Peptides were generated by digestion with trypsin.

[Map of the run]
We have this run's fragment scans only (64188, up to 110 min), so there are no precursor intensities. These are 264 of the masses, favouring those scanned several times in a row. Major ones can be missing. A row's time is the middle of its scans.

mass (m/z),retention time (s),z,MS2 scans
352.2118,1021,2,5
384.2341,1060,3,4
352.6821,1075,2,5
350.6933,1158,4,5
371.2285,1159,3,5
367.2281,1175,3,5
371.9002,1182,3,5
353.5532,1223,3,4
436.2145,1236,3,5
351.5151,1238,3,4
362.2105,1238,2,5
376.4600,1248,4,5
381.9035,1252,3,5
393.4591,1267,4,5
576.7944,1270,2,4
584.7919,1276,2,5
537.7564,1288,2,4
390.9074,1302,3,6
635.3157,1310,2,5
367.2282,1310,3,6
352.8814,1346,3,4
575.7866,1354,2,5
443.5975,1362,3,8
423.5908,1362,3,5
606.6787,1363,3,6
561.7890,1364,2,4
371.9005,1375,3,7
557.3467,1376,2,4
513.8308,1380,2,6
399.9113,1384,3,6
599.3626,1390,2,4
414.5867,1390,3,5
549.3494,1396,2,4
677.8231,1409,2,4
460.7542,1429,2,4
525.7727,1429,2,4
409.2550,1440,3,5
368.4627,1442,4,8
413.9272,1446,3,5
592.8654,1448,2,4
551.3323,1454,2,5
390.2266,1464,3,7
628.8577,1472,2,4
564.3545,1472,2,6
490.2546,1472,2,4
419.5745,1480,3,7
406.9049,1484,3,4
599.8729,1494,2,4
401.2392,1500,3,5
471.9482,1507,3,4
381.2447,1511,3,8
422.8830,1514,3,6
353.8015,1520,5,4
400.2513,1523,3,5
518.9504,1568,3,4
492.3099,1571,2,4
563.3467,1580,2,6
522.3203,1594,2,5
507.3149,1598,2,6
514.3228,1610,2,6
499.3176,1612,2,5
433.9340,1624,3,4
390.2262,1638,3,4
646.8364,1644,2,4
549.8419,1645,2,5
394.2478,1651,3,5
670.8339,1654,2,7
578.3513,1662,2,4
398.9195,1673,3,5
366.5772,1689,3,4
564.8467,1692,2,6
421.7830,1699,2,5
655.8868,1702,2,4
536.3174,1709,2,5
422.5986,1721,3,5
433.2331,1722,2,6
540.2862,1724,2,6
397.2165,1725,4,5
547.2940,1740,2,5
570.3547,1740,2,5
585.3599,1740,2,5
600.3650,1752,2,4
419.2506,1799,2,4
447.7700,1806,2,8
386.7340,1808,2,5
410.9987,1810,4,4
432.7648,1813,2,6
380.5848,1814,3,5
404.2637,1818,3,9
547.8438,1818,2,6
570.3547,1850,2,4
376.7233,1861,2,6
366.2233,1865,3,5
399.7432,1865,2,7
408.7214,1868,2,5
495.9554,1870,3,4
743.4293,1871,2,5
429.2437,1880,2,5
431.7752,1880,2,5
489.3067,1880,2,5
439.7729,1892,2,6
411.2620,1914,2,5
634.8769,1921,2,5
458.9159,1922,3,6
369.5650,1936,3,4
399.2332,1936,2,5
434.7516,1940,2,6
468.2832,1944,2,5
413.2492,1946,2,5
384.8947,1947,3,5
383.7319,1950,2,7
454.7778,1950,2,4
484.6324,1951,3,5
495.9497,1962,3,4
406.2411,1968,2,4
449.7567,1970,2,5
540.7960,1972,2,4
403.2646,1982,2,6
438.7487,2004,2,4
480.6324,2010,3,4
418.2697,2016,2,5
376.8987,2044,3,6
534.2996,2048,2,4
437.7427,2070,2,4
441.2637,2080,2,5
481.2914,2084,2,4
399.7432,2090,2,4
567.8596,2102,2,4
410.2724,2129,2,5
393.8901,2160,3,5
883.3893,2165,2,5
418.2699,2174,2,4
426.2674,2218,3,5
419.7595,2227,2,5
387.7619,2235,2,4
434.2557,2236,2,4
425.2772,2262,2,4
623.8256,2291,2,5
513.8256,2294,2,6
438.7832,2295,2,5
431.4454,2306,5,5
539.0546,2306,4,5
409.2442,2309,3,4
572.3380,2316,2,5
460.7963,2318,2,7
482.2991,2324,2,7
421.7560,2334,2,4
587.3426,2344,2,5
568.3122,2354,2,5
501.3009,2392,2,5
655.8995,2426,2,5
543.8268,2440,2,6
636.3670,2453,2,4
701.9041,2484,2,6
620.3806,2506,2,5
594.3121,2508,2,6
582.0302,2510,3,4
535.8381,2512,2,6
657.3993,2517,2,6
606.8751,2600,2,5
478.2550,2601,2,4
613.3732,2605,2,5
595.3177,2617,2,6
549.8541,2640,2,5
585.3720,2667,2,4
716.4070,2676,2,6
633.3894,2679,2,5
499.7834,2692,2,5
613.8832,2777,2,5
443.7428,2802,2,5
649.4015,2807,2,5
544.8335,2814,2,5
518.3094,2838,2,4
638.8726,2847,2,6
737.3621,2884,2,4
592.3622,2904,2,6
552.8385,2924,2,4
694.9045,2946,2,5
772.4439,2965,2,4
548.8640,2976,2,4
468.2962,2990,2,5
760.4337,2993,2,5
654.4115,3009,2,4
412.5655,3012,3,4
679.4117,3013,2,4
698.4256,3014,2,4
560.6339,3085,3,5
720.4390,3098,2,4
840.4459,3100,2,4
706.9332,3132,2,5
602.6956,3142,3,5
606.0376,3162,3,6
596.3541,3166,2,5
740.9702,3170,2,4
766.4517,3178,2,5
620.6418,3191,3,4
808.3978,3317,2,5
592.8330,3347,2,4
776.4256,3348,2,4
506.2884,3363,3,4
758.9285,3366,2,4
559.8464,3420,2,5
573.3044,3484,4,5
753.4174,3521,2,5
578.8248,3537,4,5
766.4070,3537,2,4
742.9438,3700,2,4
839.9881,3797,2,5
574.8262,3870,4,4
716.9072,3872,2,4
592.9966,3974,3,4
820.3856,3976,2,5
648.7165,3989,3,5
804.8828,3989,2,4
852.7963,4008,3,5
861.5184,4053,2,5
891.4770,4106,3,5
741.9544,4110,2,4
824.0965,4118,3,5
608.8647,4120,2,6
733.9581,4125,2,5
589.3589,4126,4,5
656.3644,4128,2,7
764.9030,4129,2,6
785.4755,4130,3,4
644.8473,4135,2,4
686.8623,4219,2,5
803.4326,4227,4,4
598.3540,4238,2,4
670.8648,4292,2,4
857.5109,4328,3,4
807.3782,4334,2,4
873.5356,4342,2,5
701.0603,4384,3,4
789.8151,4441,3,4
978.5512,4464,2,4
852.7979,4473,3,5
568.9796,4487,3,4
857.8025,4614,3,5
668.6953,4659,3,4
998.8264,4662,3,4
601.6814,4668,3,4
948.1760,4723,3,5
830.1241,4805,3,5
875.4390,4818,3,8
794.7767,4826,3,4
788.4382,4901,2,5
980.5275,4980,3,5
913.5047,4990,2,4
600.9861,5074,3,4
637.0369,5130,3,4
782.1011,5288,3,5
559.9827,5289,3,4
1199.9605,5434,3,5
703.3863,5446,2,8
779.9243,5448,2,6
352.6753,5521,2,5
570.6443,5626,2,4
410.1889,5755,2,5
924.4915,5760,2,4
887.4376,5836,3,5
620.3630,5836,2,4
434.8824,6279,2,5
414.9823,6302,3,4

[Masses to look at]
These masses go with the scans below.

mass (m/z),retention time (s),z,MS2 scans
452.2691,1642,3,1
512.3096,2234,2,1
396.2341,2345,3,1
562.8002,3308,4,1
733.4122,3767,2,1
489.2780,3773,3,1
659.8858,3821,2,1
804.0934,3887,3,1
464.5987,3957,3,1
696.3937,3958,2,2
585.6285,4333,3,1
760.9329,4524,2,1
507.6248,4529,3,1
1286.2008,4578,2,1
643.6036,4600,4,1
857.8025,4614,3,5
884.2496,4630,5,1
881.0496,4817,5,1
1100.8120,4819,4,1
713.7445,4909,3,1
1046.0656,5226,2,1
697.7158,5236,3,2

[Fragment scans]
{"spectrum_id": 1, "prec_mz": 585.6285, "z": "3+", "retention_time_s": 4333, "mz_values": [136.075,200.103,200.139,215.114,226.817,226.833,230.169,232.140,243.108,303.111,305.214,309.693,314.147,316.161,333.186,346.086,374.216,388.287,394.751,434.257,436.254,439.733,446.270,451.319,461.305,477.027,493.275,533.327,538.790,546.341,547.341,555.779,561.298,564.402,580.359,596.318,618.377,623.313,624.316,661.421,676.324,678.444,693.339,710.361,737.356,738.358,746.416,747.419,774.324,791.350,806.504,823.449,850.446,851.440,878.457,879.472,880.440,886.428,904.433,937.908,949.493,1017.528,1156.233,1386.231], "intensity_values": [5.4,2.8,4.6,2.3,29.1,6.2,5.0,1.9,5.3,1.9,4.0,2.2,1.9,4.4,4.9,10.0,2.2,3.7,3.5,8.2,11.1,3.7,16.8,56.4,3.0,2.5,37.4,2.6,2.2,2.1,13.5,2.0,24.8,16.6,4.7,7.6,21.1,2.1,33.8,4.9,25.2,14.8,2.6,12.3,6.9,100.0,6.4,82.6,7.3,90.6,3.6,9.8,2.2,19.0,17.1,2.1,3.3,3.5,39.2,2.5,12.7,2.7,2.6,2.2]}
ID: [TMTpro]-MGMNIIN[Deamidated]DDITGR
Match confidence: confident, 99%
Close rivals: none
Peaks accounted for: y2 at 232.140, y3 at 333.186, y4 at 446.270, y5 at 561.298, y6 at 676.324, y7 at 791.350, y8 at 904.433, b1 at 436.254, b2 at 493.275, b3 at 624.316, b4 at 738.358, b5 at 851.440, y2-NH3 at 215.114, y3-NH3 at 316.161, y7-NH3 at 774.324, y8-H2O at 886.428, a3 at 596.318, a4 at 710.361, a5 at 823.449, internal-GMN at 303.111, internal-N[Deamidated]DD at 346.086, intact tag at 305.214

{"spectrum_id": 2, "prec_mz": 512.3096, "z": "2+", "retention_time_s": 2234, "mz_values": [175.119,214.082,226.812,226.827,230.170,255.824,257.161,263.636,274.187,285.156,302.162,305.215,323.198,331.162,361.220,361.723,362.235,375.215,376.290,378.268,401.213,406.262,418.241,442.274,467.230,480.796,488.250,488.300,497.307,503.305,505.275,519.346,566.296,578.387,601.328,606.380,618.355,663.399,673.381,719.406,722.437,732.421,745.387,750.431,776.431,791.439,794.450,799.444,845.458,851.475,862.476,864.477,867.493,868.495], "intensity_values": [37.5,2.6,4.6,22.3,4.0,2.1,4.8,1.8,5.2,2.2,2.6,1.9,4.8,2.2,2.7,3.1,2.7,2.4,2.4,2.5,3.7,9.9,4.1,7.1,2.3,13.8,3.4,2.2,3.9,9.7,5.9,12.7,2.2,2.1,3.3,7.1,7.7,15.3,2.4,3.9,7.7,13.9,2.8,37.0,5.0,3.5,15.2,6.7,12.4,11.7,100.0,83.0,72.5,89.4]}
ID: [TMTpro]-TLSGSVR
Match confidence: confident, 99%
Close rivals: none
Peaks accounted for: y1 at 175.119, y2 at 274.187, y3 at 361.220, y4 at 418.241, y5 at 505.275, y6 at 618.355, b1 at 406.262, b2 at 519.346, b3 at 606.380, b4 at 663.399, b5 at 750.431, y2-NH3 at 257.161, y4-NH3 at 401.213, y5-NH3 at 488.250, y6-NH3 at 601.328, b5-H2O at 732.421, a1 at 378.268, a3 at 578.387, a5 at 722.437, prec-H2O^2 at 503.305, internal-SGSV at 331.162, intact tag at 305.215

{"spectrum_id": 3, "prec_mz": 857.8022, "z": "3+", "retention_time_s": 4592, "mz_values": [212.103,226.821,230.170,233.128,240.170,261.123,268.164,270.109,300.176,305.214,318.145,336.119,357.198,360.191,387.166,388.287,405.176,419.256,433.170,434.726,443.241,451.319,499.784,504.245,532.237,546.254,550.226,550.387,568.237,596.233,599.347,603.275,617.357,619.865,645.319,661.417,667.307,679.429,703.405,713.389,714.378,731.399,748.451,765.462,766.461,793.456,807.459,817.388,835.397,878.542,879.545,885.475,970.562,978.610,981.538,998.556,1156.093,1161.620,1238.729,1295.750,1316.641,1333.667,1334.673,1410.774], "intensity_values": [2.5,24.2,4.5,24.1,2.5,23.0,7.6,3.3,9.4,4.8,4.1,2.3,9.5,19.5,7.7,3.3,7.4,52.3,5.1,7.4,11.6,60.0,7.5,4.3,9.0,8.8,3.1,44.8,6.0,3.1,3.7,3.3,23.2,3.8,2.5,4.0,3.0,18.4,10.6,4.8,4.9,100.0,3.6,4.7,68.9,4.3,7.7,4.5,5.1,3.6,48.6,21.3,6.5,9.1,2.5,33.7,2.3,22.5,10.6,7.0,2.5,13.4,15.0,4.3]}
ID: [TMTpro]-NPTNPGLYN[Deamidated]GPYVISEVK[TMTpro]
Match confidence: confident, 99%
Close rivals: none
Peaks accounted for: y1 at 451.319, y2 at 550.387, y3 at 679.429, y4 at 766.461, y5 at 879.545, y6 at 978.610, y8 at 1238.729, y8^2 at 619.865, y9 at 1295.750, y10 at 1410.774, b1 at 419.256, b3 at 617.357, b4 at 731.399, b6 at 885.475, b7 at 998.556, b8 at 1161.620, b10 at 1333.667, y3-H2O at 661.417, y4-H2O at 748.451, b3-H2O at 599.347, b4-H2O at 713.389, b4-NH3 at 714.378, b7-NH3 at 981.538, b10-NH3 at 1316.641, a4 at 703.405, a7 at 970.562, internal-NP at 212.103, internal-PY-CO at 233.128, internal-PY at 261.123, internal-PGL at 268.164, internal-N[Deamidated]GP at 270.109, internal-GPY at 318.145, internal-YN[Deamidated]G at 336.119, internal-PYV at 360.191, internal-YN[Deamidated]GP at 433.170, internal-PGLYN[Deamidated] at 546.254, internal-PGLYN[Deamidated]G at 603.275, intact tag at 305.214, b10 M+1 at 1334.673

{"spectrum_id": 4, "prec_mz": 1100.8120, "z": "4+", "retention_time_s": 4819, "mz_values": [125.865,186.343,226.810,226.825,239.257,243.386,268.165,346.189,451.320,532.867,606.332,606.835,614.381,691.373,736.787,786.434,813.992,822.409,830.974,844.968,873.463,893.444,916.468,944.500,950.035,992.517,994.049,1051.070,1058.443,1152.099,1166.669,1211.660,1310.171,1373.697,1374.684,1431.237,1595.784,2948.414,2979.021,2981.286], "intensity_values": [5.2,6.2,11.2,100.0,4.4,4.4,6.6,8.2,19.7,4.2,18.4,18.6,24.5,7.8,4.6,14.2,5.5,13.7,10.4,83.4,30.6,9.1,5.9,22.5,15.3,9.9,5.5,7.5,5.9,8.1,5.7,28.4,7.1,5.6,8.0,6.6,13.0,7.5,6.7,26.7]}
ID: [TMTpro]-SQGNMAVTYK[TMTpro]PLSDSDWQELGASDPGLASGDYK[TMTpro]
Match confidence: probable, 90%
Close rivals: none
Peaks accounted for: y1 at 451.320, y2 at 614.381, y4 at 786.434, y5 at 873.463, y6 at 944.500, y9 at 1211.660, y9^2 at 606.332, b4 at 691.373, b5 at 822.409, b6 at 893.444, b7 at 992.517, b10^2 at 844.968, b12^2 at 950.035, b14^2 at 1051.070, b16^2 at 1152.099, b19^2 at 1373.697, internal-PGL at 268.165, y9^2 M+1 at 606.835

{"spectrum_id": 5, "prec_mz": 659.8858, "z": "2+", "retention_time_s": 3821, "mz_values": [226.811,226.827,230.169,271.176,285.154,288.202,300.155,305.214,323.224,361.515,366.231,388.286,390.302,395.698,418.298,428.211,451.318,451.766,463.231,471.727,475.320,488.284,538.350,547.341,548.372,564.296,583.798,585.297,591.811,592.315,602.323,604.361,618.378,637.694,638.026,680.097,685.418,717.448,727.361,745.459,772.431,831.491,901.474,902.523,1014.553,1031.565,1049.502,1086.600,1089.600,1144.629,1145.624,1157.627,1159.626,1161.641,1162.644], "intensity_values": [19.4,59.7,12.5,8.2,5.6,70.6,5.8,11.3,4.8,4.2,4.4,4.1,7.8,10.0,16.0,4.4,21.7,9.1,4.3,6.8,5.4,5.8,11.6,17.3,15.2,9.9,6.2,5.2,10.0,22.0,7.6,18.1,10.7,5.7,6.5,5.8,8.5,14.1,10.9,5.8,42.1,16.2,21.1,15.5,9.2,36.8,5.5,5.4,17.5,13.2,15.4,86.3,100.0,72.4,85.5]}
ID: [TMTpro]-LEGLNAEIR
Match confidence: confident, 99%
Close rivals: none
Peaks accounted for: y2 at 288.202, y4 at 488.284, y5 at 602.323, y7 at 772.431, y8 at 901.474, b1 at 418.298, b2 at 547.341, b3 at 604.361, b4 at 717.448, b5 at 831.491, b6 at 902.523, b7 at 1031.565, y2-NH3 at 271.176, y5-NH3 at 585.297, b7-NH3 at 1014.553, a1 at 390.302, internal-GLN at 285.154, internal-EGL at 300.155, internal-LNAE at 428.211, intact tag at 305.214

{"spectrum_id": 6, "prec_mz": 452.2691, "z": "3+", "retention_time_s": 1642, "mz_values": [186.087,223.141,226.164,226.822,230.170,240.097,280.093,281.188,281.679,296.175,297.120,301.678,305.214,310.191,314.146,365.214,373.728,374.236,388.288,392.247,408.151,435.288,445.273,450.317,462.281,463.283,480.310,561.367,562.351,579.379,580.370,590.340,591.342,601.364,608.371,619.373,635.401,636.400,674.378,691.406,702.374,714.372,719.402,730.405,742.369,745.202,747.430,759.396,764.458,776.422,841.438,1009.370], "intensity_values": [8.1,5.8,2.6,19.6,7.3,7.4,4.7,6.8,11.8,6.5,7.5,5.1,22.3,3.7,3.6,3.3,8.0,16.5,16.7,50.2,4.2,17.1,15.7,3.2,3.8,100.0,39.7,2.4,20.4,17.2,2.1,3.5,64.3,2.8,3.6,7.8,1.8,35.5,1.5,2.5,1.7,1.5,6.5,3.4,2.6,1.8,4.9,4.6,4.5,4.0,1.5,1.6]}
ID: [TMTpro]-SAQQGQK[TMTpro]
Match confidence: confident, 99%
Close rivals: none
Peaks accounted for: y1^2 at 226.164, y2 at 579.379, y3 at 636.400, y4 at 764.458, b1 at 392.247, b2 at 463.283, b3 at 591.342, b4 at 719.402, b5 at 776.422, y2-H2O at 561.367, y2-NH3 at 562.351, y2-NH3^2 at 281.679, y3-NH3 at 619.373, y3-NH3^2 at 310.191, y4-NH3 at 747.430, b2-H2O at 445.273, b4-NH3 at 702.374, b5-NH3 at 759.396, a2 at 435.288, a4 at 691.406, internal-QG at 186.087, internal-QQG at 314.146, intact tag at 305.214

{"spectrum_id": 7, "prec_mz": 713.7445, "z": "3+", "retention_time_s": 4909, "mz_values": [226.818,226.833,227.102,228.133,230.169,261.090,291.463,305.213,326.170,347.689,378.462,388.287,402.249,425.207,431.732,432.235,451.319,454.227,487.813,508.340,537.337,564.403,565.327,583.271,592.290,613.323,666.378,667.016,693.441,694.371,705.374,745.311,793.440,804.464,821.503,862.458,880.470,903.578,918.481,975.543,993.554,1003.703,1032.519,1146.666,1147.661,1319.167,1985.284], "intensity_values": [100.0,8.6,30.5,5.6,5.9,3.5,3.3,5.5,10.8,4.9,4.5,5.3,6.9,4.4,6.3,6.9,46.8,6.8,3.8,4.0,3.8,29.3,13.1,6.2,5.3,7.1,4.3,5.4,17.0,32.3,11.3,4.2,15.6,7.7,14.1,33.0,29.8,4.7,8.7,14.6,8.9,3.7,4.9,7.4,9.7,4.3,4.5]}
ID: [TMTpro]-PYEVSIPEVQELK[TMTpro]
Match confidence: confident, 99%
Close rivals: none
Peaks accounted for: y1 at 451.319, y2 at 564.403, y3 at 693.441, y4 at 821.503, y7 at 1146.666, b2 at 565.327, b3 at 694.371, b4 at 793.440, b5 at 880.470, b6 at 993.554, y4-H2O^2 at 402.249, b5-H2O at 862.458, b6-H2O at 975.543, a2 at 537.337, a3 at 666.378, internal-PE at 227.102, internal-VQ at 228.133, internal-PEV at 326.170, internal-PEVQ at 454.227, internal-PEVQE at 583.271, intact tag at 305.213, y7 M+1 at 1147.661

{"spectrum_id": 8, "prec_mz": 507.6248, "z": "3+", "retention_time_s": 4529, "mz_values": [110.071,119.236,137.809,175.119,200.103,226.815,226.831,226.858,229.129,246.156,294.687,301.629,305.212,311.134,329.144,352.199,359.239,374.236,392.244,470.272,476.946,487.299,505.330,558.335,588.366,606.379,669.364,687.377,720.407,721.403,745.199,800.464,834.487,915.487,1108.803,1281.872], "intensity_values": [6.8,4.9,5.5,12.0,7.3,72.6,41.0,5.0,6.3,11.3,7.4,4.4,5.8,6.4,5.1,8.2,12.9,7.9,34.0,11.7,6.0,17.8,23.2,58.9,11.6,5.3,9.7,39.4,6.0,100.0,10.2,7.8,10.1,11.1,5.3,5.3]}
ID: [TMTpro]-SLTDLEAQLAR
Match confidence: confident, 99%
Close rivals: none
Peaks accounted for: y1 at 175.119, y2 at 246.156, y3 at 359.239, y4 at 487.299, y5 at 558.335, y6 at 687.377, y7 at 800.464, y8 at 915.487, b1 at 392.244, b2 at 505.330, b3 at 606.379, b4 at 721.403, b5 at 834.487, y2-NH3 at 229.129, y4-NH3 at 470.272, y6-H2O at 669.364, b3-H2O at 588.366, internal-AQ at 200.103, internal-EAQ-H2O at 311.134, internal-EAQ at 329.144, intact tag at 305.212

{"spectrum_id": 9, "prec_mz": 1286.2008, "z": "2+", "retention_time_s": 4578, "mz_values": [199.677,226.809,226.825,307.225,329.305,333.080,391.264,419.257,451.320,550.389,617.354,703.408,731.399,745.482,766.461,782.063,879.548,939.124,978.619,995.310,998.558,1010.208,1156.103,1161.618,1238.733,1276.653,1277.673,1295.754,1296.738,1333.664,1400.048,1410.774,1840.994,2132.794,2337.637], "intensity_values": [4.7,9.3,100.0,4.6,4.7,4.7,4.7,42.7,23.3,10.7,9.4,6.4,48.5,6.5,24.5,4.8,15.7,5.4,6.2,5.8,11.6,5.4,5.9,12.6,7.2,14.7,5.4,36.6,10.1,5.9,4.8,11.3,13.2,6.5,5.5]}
Same neutral mass as scan 3, in a different charge state and at about the same time. The peaks in common include that scan's y1, y2, y4, y5, y6, y8, y9 and y10.
ID: [TMTpro]-NPTNPGLYN[Deamidated]GPYVISEVK[TMTpro]
Match confidence: confident, 99%
Close rivals: none
Peaks accounted for: y1 at 451.320, y2 at 550.389, y4 at 766.461, y5 at 879.548, y6 at 978.619, y8 at 1238.733, y9 at 1295.754, y10 at 1410.774, y14 at 1840.994, b1 at 419.257, b3 at 617.354, b4 at 731.399, b7 at 998.558, b8 at 1161.618, b9 at 1276.653, b10 at 1333.664, a1 at 391.264, a4 at 703.408, prec-NH3^2 at 1277.673

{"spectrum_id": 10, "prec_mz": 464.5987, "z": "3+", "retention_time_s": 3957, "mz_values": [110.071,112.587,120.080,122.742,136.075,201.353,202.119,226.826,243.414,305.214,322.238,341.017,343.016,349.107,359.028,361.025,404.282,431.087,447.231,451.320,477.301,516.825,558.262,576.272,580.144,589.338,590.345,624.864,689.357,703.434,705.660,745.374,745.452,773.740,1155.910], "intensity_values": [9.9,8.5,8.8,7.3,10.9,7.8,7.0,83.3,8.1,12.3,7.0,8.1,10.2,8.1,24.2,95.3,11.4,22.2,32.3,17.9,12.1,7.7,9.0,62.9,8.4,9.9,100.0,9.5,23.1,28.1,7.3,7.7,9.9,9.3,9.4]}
ID: [TMTpro]-VADILESNAR
Match confidence: confident, 99%
Close rivals: none
Peaks accounted for: y4 at 447.231, y5 at 576.272, y6 at 689.357, b1 at 404.282, b3 at 590.345, b4 at 703.434, y5-H2O at 558.262, intact tag at 305.214

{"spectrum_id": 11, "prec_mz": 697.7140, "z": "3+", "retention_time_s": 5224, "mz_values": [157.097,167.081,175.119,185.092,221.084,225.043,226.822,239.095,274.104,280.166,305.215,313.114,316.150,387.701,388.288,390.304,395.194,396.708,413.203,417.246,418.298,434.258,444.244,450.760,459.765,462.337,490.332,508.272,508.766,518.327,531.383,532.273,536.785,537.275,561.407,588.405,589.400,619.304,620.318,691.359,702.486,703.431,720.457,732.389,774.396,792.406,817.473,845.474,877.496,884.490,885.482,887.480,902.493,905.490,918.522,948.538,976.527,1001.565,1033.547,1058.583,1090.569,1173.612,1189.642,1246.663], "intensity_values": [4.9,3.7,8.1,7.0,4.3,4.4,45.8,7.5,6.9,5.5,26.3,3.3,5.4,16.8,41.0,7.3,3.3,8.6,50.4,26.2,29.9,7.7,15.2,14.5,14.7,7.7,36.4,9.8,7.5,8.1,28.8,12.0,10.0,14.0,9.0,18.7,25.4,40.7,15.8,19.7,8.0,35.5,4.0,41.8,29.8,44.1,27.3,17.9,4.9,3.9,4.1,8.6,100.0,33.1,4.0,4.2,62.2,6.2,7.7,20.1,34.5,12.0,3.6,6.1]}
ID: [TMTpro]-LLGDNTDGVGLLSDLER
Match confidence: confident, 99%
Close rivals: none
Peaks accounted for: y1 at 175.119, y3 at 417.246, y4 at 532.273, y5 at 619.304, y6 at 732.389, y7 at 845.474, y8 at 902.493, y9 at 1001.565, y10 at 1058.583, y11 at 1173.612, b1 at 418.298, b2 at 531.383, b3 at 588.405, b4 at 703.431, b5 at 817.473, b6 at 918.522, b7 at 1033.547, b8 at 1090.569, b9 at 1189.642, b10 at 1246.663, y8-H2O at 884.490, a1 at 390.304, internal-GV at 157.097, internal-TDG at 274.104, internal-LSD at 316.150, intact tag at 305.215

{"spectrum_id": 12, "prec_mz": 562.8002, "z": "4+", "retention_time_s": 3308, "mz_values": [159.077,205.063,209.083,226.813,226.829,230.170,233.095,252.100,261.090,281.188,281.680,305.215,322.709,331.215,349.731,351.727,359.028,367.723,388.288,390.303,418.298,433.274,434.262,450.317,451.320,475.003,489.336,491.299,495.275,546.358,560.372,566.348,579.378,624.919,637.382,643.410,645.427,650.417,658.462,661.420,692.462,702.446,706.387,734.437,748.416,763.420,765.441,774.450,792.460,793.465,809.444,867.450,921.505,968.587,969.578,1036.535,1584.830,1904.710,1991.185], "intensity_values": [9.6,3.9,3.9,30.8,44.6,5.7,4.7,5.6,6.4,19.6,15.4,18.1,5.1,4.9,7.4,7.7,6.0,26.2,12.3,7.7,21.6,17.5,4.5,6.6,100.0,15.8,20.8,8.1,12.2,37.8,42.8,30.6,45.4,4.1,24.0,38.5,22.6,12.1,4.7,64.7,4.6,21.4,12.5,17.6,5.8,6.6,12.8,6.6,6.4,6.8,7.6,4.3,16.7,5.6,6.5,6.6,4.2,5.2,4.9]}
ID: [TMTpro]-GAIVGM[Oxidation]TGYGESAPADK[TMTpro]
Match confidence: confident, 99%
Close rivals: none
Peaks accounted for: y1 at 451.320, y2 at 566.348, y3 at 637.382, y4 at 734.437, y4^2 at 367.723, b2 at 433.274, b3 at 546.358, b4 at 645.427, b5 at 702.446, intact tag at 305.215

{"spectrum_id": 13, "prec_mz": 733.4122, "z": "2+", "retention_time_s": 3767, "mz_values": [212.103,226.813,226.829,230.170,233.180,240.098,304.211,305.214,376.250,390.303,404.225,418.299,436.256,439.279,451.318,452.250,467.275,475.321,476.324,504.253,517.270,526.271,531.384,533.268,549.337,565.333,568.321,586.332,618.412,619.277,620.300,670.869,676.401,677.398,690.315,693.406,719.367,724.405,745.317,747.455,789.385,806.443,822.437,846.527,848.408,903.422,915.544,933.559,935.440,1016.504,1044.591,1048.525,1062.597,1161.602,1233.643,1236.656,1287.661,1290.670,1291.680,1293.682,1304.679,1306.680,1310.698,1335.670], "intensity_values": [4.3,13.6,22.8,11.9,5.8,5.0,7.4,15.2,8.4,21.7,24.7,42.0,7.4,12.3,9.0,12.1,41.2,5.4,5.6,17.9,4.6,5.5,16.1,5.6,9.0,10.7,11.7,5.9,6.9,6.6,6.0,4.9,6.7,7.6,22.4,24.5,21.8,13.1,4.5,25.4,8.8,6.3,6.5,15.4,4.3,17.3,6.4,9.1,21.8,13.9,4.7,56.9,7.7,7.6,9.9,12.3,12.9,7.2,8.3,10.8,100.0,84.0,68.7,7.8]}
ID: [TMTpro]-ILSEVSEQTR
Match confidence: confident, 99%
Close rivals: none
Peaks accounted for: y3 at 404.225, y4 at 533.268, y5 at 620.300, y6 at 719.367, y7 at 848.408, y8 at 935.440, y9 at 1048.525, b1 at 418.299, b2 at 531.384, b3 at 618.412, b4 at 747.455, b5 at 846.527, b6 at 933.559, b7 at 1062.597, b6-H2O at 915.544, b7-H2O at 1044.591, a1 at 390.303, prec-H2O^2 at 724.405, intact tag at 305.214
Likely co-fragmented peptide: [TMTpro]-M[Oxidation]IQEQTMLNVADNSGAR, 3+, precursor 733.37. Ions: y5 at 504.253, b2 at 565.333, y6 at 619.277, y7 at 690.315, y8 at 789.385, b4 at 822.437, y9 at 903.422, y10 at 1016.504

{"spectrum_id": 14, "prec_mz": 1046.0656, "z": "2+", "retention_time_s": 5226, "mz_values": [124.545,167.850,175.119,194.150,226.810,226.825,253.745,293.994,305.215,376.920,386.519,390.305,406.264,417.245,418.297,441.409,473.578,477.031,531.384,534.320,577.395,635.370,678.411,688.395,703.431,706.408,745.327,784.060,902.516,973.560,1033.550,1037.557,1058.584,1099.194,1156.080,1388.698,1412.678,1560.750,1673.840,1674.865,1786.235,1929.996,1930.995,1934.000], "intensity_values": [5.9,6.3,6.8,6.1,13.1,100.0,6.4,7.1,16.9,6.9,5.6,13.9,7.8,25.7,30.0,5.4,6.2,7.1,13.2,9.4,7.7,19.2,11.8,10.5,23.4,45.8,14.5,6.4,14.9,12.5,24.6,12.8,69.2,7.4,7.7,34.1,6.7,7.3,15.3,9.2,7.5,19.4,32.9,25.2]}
Same neutral mass as scan 11, in a different charge state and at about the same time. Shared peaks include scan 11's b1, b2, b4, b7, y1, y3 and y10.
ID: [TMTpro]-LLGDNTDGVGLLSDLER
Match confidence: probable, 90%
Close rivals: none
Peaks accounted for: y1 at 175.119, y3 at 417.245, y10 at 1058.584, y13 at 1388.698, y15 at 1560.750, y16 at 1673.840, b1 at 418.297, b2 at 531.384, b4 at 703.431, b7 at 1033.550, a1 at 390.305, prec-NH3^2 at 1037.557, intact tag at 305.215

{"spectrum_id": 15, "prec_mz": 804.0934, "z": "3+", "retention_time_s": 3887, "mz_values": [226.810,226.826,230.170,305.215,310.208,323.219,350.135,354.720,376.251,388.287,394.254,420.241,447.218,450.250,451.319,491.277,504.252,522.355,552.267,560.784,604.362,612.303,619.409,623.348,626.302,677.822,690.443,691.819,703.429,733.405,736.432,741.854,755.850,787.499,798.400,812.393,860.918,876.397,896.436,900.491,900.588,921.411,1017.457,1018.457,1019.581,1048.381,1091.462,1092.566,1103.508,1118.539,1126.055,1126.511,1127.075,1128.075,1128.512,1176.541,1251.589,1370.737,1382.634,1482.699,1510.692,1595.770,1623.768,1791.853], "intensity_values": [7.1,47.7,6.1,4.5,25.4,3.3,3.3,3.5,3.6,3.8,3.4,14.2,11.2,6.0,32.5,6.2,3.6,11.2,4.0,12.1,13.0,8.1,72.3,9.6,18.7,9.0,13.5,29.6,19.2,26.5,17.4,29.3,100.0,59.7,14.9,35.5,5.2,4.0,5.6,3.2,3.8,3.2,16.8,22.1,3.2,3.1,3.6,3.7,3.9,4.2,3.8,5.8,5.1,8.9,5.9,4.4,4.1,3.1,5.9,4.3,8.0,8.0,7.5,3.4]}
ID: [TMTpro]-DSRDDVQMMQLPAPAK[TMTpro]
Match confidence: confident, 99%
Close rivals: none
Peaks accounted for: y1 at 451.319, y2 at 522.355, y3 at 619.409, y3^2 at 310.208, y4 at 690.443, y5 at 787.499, y5^2 at 394.254, y6 at 900.588, b1 at 420.241, b5^2 at 447.218, b7^2 at 560.784, b8 at 1251.589, b8^2 at 626.302, b9 at 1382.634, b9^2 at 691.819, b10 at 1510.692, b10^2 at 755.850, b11 at 1623.768, b11^2 at 812.393, b12^2 at 860.918, b13 at 1791.853, b13^2 at 896.436, b5-NH3 at 876.397, b7-NH3^2 at 552.267, a10 at 1482.699, intact tag at 305.215

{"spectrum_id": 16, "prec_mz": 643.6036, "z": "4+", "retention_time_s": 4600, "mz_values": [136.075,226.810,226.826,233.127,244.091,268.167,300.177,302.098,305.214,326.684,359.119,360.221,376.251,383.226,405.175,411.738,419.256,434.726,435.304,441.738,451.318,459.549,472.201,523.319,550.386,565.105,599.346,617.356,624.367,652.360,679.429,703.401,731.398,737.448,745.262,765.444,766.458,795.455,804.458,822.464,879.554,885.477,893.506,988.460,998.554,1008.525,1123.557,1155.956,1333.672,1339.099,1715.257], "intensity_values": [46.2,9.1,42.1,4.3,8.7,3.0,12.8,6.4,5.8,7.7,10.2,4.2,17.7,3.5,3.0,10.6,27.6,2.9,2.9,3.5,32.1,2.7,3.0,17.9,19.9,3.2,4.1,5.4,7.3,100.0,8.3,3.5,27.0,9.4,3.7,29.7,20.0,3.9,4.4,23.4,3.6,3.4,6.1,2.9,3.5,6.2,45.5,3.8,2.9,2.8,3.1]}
The same neutral mass as scan 3, in a different charge state and at about the same time. Shared peaks include that scan's b4, b6, b7, b10, y1, y2, y3 and y4.
ID: [TMTpro]-NPTNPGLYN[Deamidated]GPYVISEVK[TMTpro]
Match confidence: probable, 90%
Close rivals: none
Peaks accounted for: y1 at 451.318, y2 at 550.386, y3 at 679.429, y4 at 766.458, b1 at 419.256, b3 at 617.356, b4 at 731.398, b6 at 885.477, b7 at 998.554, b10 at 1333.672, b3-H2O at 599.346, a4 at 703.401, internal-PGL at 268.167, Y immonium at 136.075, intact tag at 305.214

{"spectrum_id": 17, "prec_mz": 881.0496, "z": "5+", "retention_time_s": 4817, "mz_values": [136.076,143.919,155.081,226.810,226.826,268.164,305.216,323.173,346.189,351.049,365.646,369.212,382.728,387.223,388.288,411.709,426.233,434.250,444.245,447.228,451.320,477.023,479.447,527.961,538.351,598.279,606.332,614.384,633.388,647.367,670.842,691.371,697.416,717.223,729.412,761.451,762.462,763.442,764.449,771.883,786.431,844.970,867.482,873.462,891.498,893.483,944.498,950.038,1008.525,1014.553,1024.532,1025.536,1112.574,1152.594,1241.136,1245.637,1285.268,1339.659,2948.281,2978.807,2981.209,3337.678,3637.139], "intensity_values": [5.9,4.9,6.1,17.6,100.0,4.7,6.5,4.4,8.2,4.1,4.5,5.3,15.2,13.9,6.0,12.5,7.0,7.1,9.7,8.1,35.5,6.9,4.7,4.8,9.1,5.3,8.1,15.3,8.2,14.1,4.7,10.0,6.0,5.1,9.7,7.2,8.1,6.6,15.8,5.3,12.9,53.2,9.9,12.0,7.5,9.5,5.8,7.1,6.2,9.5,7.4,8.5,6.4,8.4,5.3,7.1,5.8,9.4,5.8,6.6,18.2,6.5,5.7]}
ID: [TMTpro]-SQGNMAVTYK[TMTpro]PLSDSDWQELGASDPGLASGDYK[TMTpro] at M+1
Match confidence: probable, 90%
Close rivals: none
Peaks accounted for: y1 at 451.320, y2 at 614.384, y3 at 729.412, y4 at 786.431, y5 at 873.462, y6 at 944.498, y9^2 at 606.332, b4 at 691.371, b10^2 at 844.970, b11^2 at 893.483, b12^2 at 950.038, internal-PGL at 268.164, internal-PGLAS at 426.233, internal-TYK[TMTpro] at 697.416, Y immonium at 136.076, intact tag at 305.216

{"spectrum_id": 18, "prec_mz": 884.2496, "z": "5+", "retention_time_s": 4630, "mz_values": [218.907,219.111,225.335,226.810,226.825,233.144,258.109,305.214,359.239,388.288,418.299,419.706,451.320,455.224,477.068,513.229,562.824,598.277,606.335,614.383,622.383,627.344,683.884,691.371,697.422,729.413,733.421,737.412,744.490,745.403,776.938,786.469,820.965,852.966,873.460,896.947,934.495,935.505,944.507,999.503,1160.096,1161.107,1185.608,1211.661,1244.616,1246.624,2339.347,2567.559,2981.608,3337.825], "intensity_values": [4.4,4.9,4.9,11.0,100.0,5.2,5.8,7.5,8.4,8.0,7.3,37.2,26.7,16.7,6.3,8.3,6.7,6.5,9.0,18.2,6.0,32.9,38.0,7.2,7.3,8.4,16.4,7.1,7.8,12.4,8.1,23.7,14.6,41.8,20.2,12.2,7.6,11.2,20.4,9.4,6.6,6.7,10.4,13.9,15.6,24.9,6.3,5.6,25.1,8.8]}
ID: [TMTpro]-SQGNM[Oxidation]AVTYK[TMTpro]PLSDSDWQELGASDPGLASGDYK[TMTpro] at M+1
Match confidence: probable, 90%
Close rivals: none
Peaks accounted for: y1 at 451.320, y2 at 614.383, y3 at 729.413, y5 at 873.460, y6 at 944.507, y9 at 1211.661, y9^2 at 606.335, b4 at 691.371, b10^2 at 852.966, b16^2 at 1160.096, b17-NH3^2 at 1244.616, internal-TYK[TMTpro] at 697.422, intact tag at 305.214

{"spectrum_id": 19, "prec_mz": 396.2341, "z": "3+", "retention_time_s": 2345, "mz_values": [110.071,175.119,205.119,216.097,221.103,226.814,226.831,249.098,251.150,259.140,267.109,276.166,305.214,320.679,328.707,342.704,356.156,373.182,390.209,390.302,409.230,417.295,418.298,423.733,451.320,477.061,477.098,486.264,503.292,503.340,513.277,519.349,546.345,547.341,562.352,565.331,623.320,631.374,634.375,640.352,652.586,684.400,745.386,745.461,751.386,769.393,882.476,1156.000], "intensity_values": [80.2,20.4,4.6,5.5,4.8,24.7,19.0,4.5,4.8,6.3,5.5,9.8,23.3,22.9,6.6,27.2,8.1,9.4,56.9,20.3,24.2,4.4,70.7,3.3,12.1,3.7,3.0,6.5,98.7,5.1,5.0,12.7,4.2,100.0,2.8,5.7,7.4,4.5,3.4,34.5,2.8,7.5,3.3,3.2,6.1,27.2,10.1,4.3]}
ID: [TMTpro]-LEHLNTR
Match confidence: confident, 99%
Close rivals: none
Peaks accounted for: y1 at 175.119, y2 at 276.166, y3 at 390.209, y4 at 503.292, y5 at 640.352, y5^2 at 320.679, y6 at 769.393, b1 at 418.298, b2 at 547.341, b3 at 684.400, b3^2 at 342.704, y2-NH3 at 259.140, y3-NH3 at 373.182, y4-NH3 at 486.264, y5-NH3 at 623.320, y6-H2O at 751.386, a1 at 390.302, a2 at 519.349, internal-NT at 216.097, internal-EH-H2O at 249.098, internal-HL at 251.150, internal-EH at 267.109, H immonium at 110.071, intact tag at 305.214

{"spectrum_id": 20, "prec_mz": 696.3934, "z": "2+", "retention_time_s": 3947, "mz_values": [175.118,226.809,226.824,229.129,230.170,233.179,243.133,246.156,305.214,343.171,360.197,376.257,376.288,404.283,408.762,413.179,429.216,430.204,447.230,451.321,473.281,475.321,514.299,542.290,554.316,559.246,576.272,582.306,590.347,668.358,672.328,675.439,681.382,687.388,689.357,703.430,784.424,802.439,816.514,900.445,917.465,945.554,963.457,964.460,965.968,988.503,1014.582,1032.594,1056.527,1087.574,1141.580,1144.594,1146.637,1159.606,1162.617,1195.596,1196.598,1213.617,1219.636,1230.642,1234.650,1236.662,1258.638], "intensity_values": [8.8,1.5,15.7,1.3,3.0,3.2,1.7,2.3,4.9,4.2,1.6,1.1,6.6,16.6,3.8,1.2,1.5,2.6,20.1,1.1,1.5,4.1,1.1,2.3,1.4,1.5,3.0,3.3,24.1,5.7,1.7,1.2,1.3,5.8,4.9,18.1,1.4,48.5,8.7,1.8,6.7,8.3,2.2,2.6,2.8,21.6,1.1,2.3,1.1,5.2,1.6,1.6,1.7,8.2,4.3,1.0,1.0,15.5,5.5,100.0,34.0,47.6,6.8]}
Same neutral mass as scan 10, in a different charge state and at about the same time. Recurring here: that scan's b1, b3, b4, y4, y5 and y6.
ID: [TMTpro]-VADILESNAR
Match confidence: confident, 99%
Close rivals: none
Peaks accounted for: y1 at 175.118, y2 at 246.156, y3 at 360.197, y4 at 447.230, y5 at 576.272, y6 at 689.357, y7 at 802.439, y8 at 917.465, y9 at 988.503, b1 at 404.283, b2 at 475.321, b3 at 590.347, b4 at 703.430, b5 at 816.514, b6 at 945.554, b7 at 1032.594, b8 at 1146.637, y2-NH3 at 229.129, y3-NH3 at 343.171, y4-H2O at 429.216, y4-NH3 at 430.204, y5-NH3 at 559.246, y6-NH3 at 672.328, y7-H2O at 784.424, y8-NH3 at 900.445, b7-H2O at 1014.582, a1 at 376.288, a4 at 675.439, prec-H2O^2 at 687.388, internal-LE at 243.133, intact tag at 305.214

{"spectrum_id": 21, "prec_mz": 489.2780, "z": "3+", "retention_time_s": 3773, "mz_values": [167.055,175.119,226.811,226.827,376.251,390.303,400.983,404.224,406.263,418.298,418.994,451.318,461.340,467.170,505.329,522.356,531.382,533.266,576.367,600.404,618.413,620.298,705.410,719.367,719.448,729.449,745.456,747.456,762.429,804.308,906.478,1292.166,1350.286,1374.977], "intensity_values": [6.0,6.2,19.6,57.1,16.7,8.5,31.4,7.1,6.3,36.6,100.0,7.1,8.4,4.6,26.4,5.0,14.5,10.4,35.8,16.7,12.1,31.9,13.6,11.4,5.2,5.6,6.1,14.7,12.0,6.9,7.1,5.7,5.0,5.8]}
The same neutral mass as scan 13, at another charge and at about the same time. Recurring here: scan 13's b1, b2, b3, b4, y3, y4, y5 and y6.
ID: [TMTpro]-ILSEVSEQTR
Match confidence: confident, 99%
Close rivals: none
Peaks accounted for: y1 at 175.119, y3 at 404.224, y4 at 533.266, y5 at 620.298, y6 at 719.367, b1 at 418.298, b2 at 531.382, b3 at 618.413, b4 at 747.456, b3-H2O at 600.404, b4-H2O at 729.449, a1 at 390.303

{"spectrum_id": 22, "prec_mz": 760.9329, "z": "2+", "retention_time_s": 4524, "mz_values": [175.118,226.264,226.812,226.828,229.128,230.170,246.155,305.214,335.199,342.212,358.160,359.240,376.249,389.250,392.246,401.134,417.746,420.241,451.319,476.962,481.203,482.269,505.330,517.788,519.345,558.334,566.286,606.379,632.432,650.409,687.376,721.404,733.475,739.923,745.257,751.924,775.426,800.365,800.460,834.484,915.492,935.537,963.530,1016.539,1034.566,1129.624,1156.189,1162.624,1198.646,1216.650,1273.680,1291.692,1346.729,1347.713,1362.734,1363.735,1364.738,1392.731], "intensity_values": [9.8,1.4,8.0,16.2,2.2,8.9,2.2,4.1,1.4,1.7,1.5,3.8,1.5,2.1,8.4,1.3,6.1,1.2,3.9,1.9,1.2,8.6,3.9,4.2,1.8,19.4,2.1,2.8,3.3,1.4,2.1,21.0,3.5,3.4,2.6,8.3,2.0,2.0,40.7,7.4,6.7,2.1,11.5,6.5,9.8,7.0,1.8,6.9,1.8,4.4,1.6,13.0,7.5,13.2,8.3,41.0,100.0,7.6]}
Same neutral mass as scan 8, at another charge and at about the same time. Recurring here: that scan's b5, y1, y2, y3, y5, y6, y7 and y8.
ID: [TMTpro]-SLTDLEAQLAR
Match confidence: confident, 99%
Close rivals: none
Peaks accounted for: y1 at 175.118, y2 at 246.155, y3 at 359.240, y5 at 558.334, y6 at 687.376, y7 at 800.460, y8 at 915.492, y9 at 1016.539, y10 at 1129.624, b1 at 392.246, b2 at 505.330, b3 at 606.379, b4 at 721.404, b5 at 834.484, b6 at 963.530, b7 at 1034.566, b8 at 1162.624, y2-NH3 at 229.128, y3-NH3 at 342.212, a6 at 935.537, prec-H2O^2 at 751.924, internal-DLE at 358.160, intact tag at 305.214

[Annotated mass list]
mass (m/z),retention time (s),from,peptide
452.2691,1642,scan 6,[TMTpro]-SAQQGQK[TMTpro]
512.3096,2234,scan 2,[TMTpro]-TLSGSVR
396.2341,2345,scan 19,[TMTpro]-LEHLNTR
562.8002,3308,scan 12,[TMTpro]-GAIVGM[Oxidation]TGYGESAPADK[TMTpro]
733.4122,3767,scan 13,[TMTpro]-ILSEVSEQTR
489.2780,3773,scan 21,[TMTpro]-ILSEVSEQTR
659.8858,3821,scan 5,[TMTpro]-LEGLNAEIR
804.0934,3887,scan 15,[TMTpro]-DSRDDVQMMQLPAPAK[TMTpro]
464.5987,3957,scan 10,[TMTpro]-VADILESNAR
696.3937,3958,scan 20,[TMTpro]-VADILESNAR
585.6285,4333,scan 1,[TMTpro]-MGMNIIN[Deamidated]DDITGR
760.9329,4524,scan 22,[TMTpro]-SLTDLEAQLAR
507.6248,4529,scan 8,[TMTpro]-SLTDLEAQLAR
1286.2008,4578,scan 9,[TMTpro]-NPTNPGLYN[Deamidated]GPYVISEVK[TMTpro]
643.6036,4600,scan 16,[TMTpro]-NPTNPGLYN[Deamidated]GPYVISEVK[TMTpro]
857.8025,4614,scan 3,[TMTpro]-NPTNPGLYN[Deamidated]GPYVISEVK[TMTpro]
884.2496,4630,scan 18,[TMTpro]-SQGNM[Oxidation]AVTYK[TMTpro]PLSDSDWQELGASDPGLASGDYK[TMTpro] at M+1
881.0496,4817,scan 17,[TMTpro]-SQGNMAVTYK[TMTpro]PLSDSDWQELGASDPGLASGDYK[TMTpro] at M+1
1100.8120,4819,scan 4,[TMTpro]-SQGNMAVTYK[TMTpro]PLSDSDWQELGASDPGLASGDYK[TMTpro]
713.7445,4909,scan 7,[TMTpro]-PYEVSIPEVQELK[TMTpro]
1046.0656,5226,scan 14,[TMTpro]-LLGDNTDGVGLLSDLER
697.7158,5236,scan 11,[TMTpro]-LLGDNTDGVGLLSDLER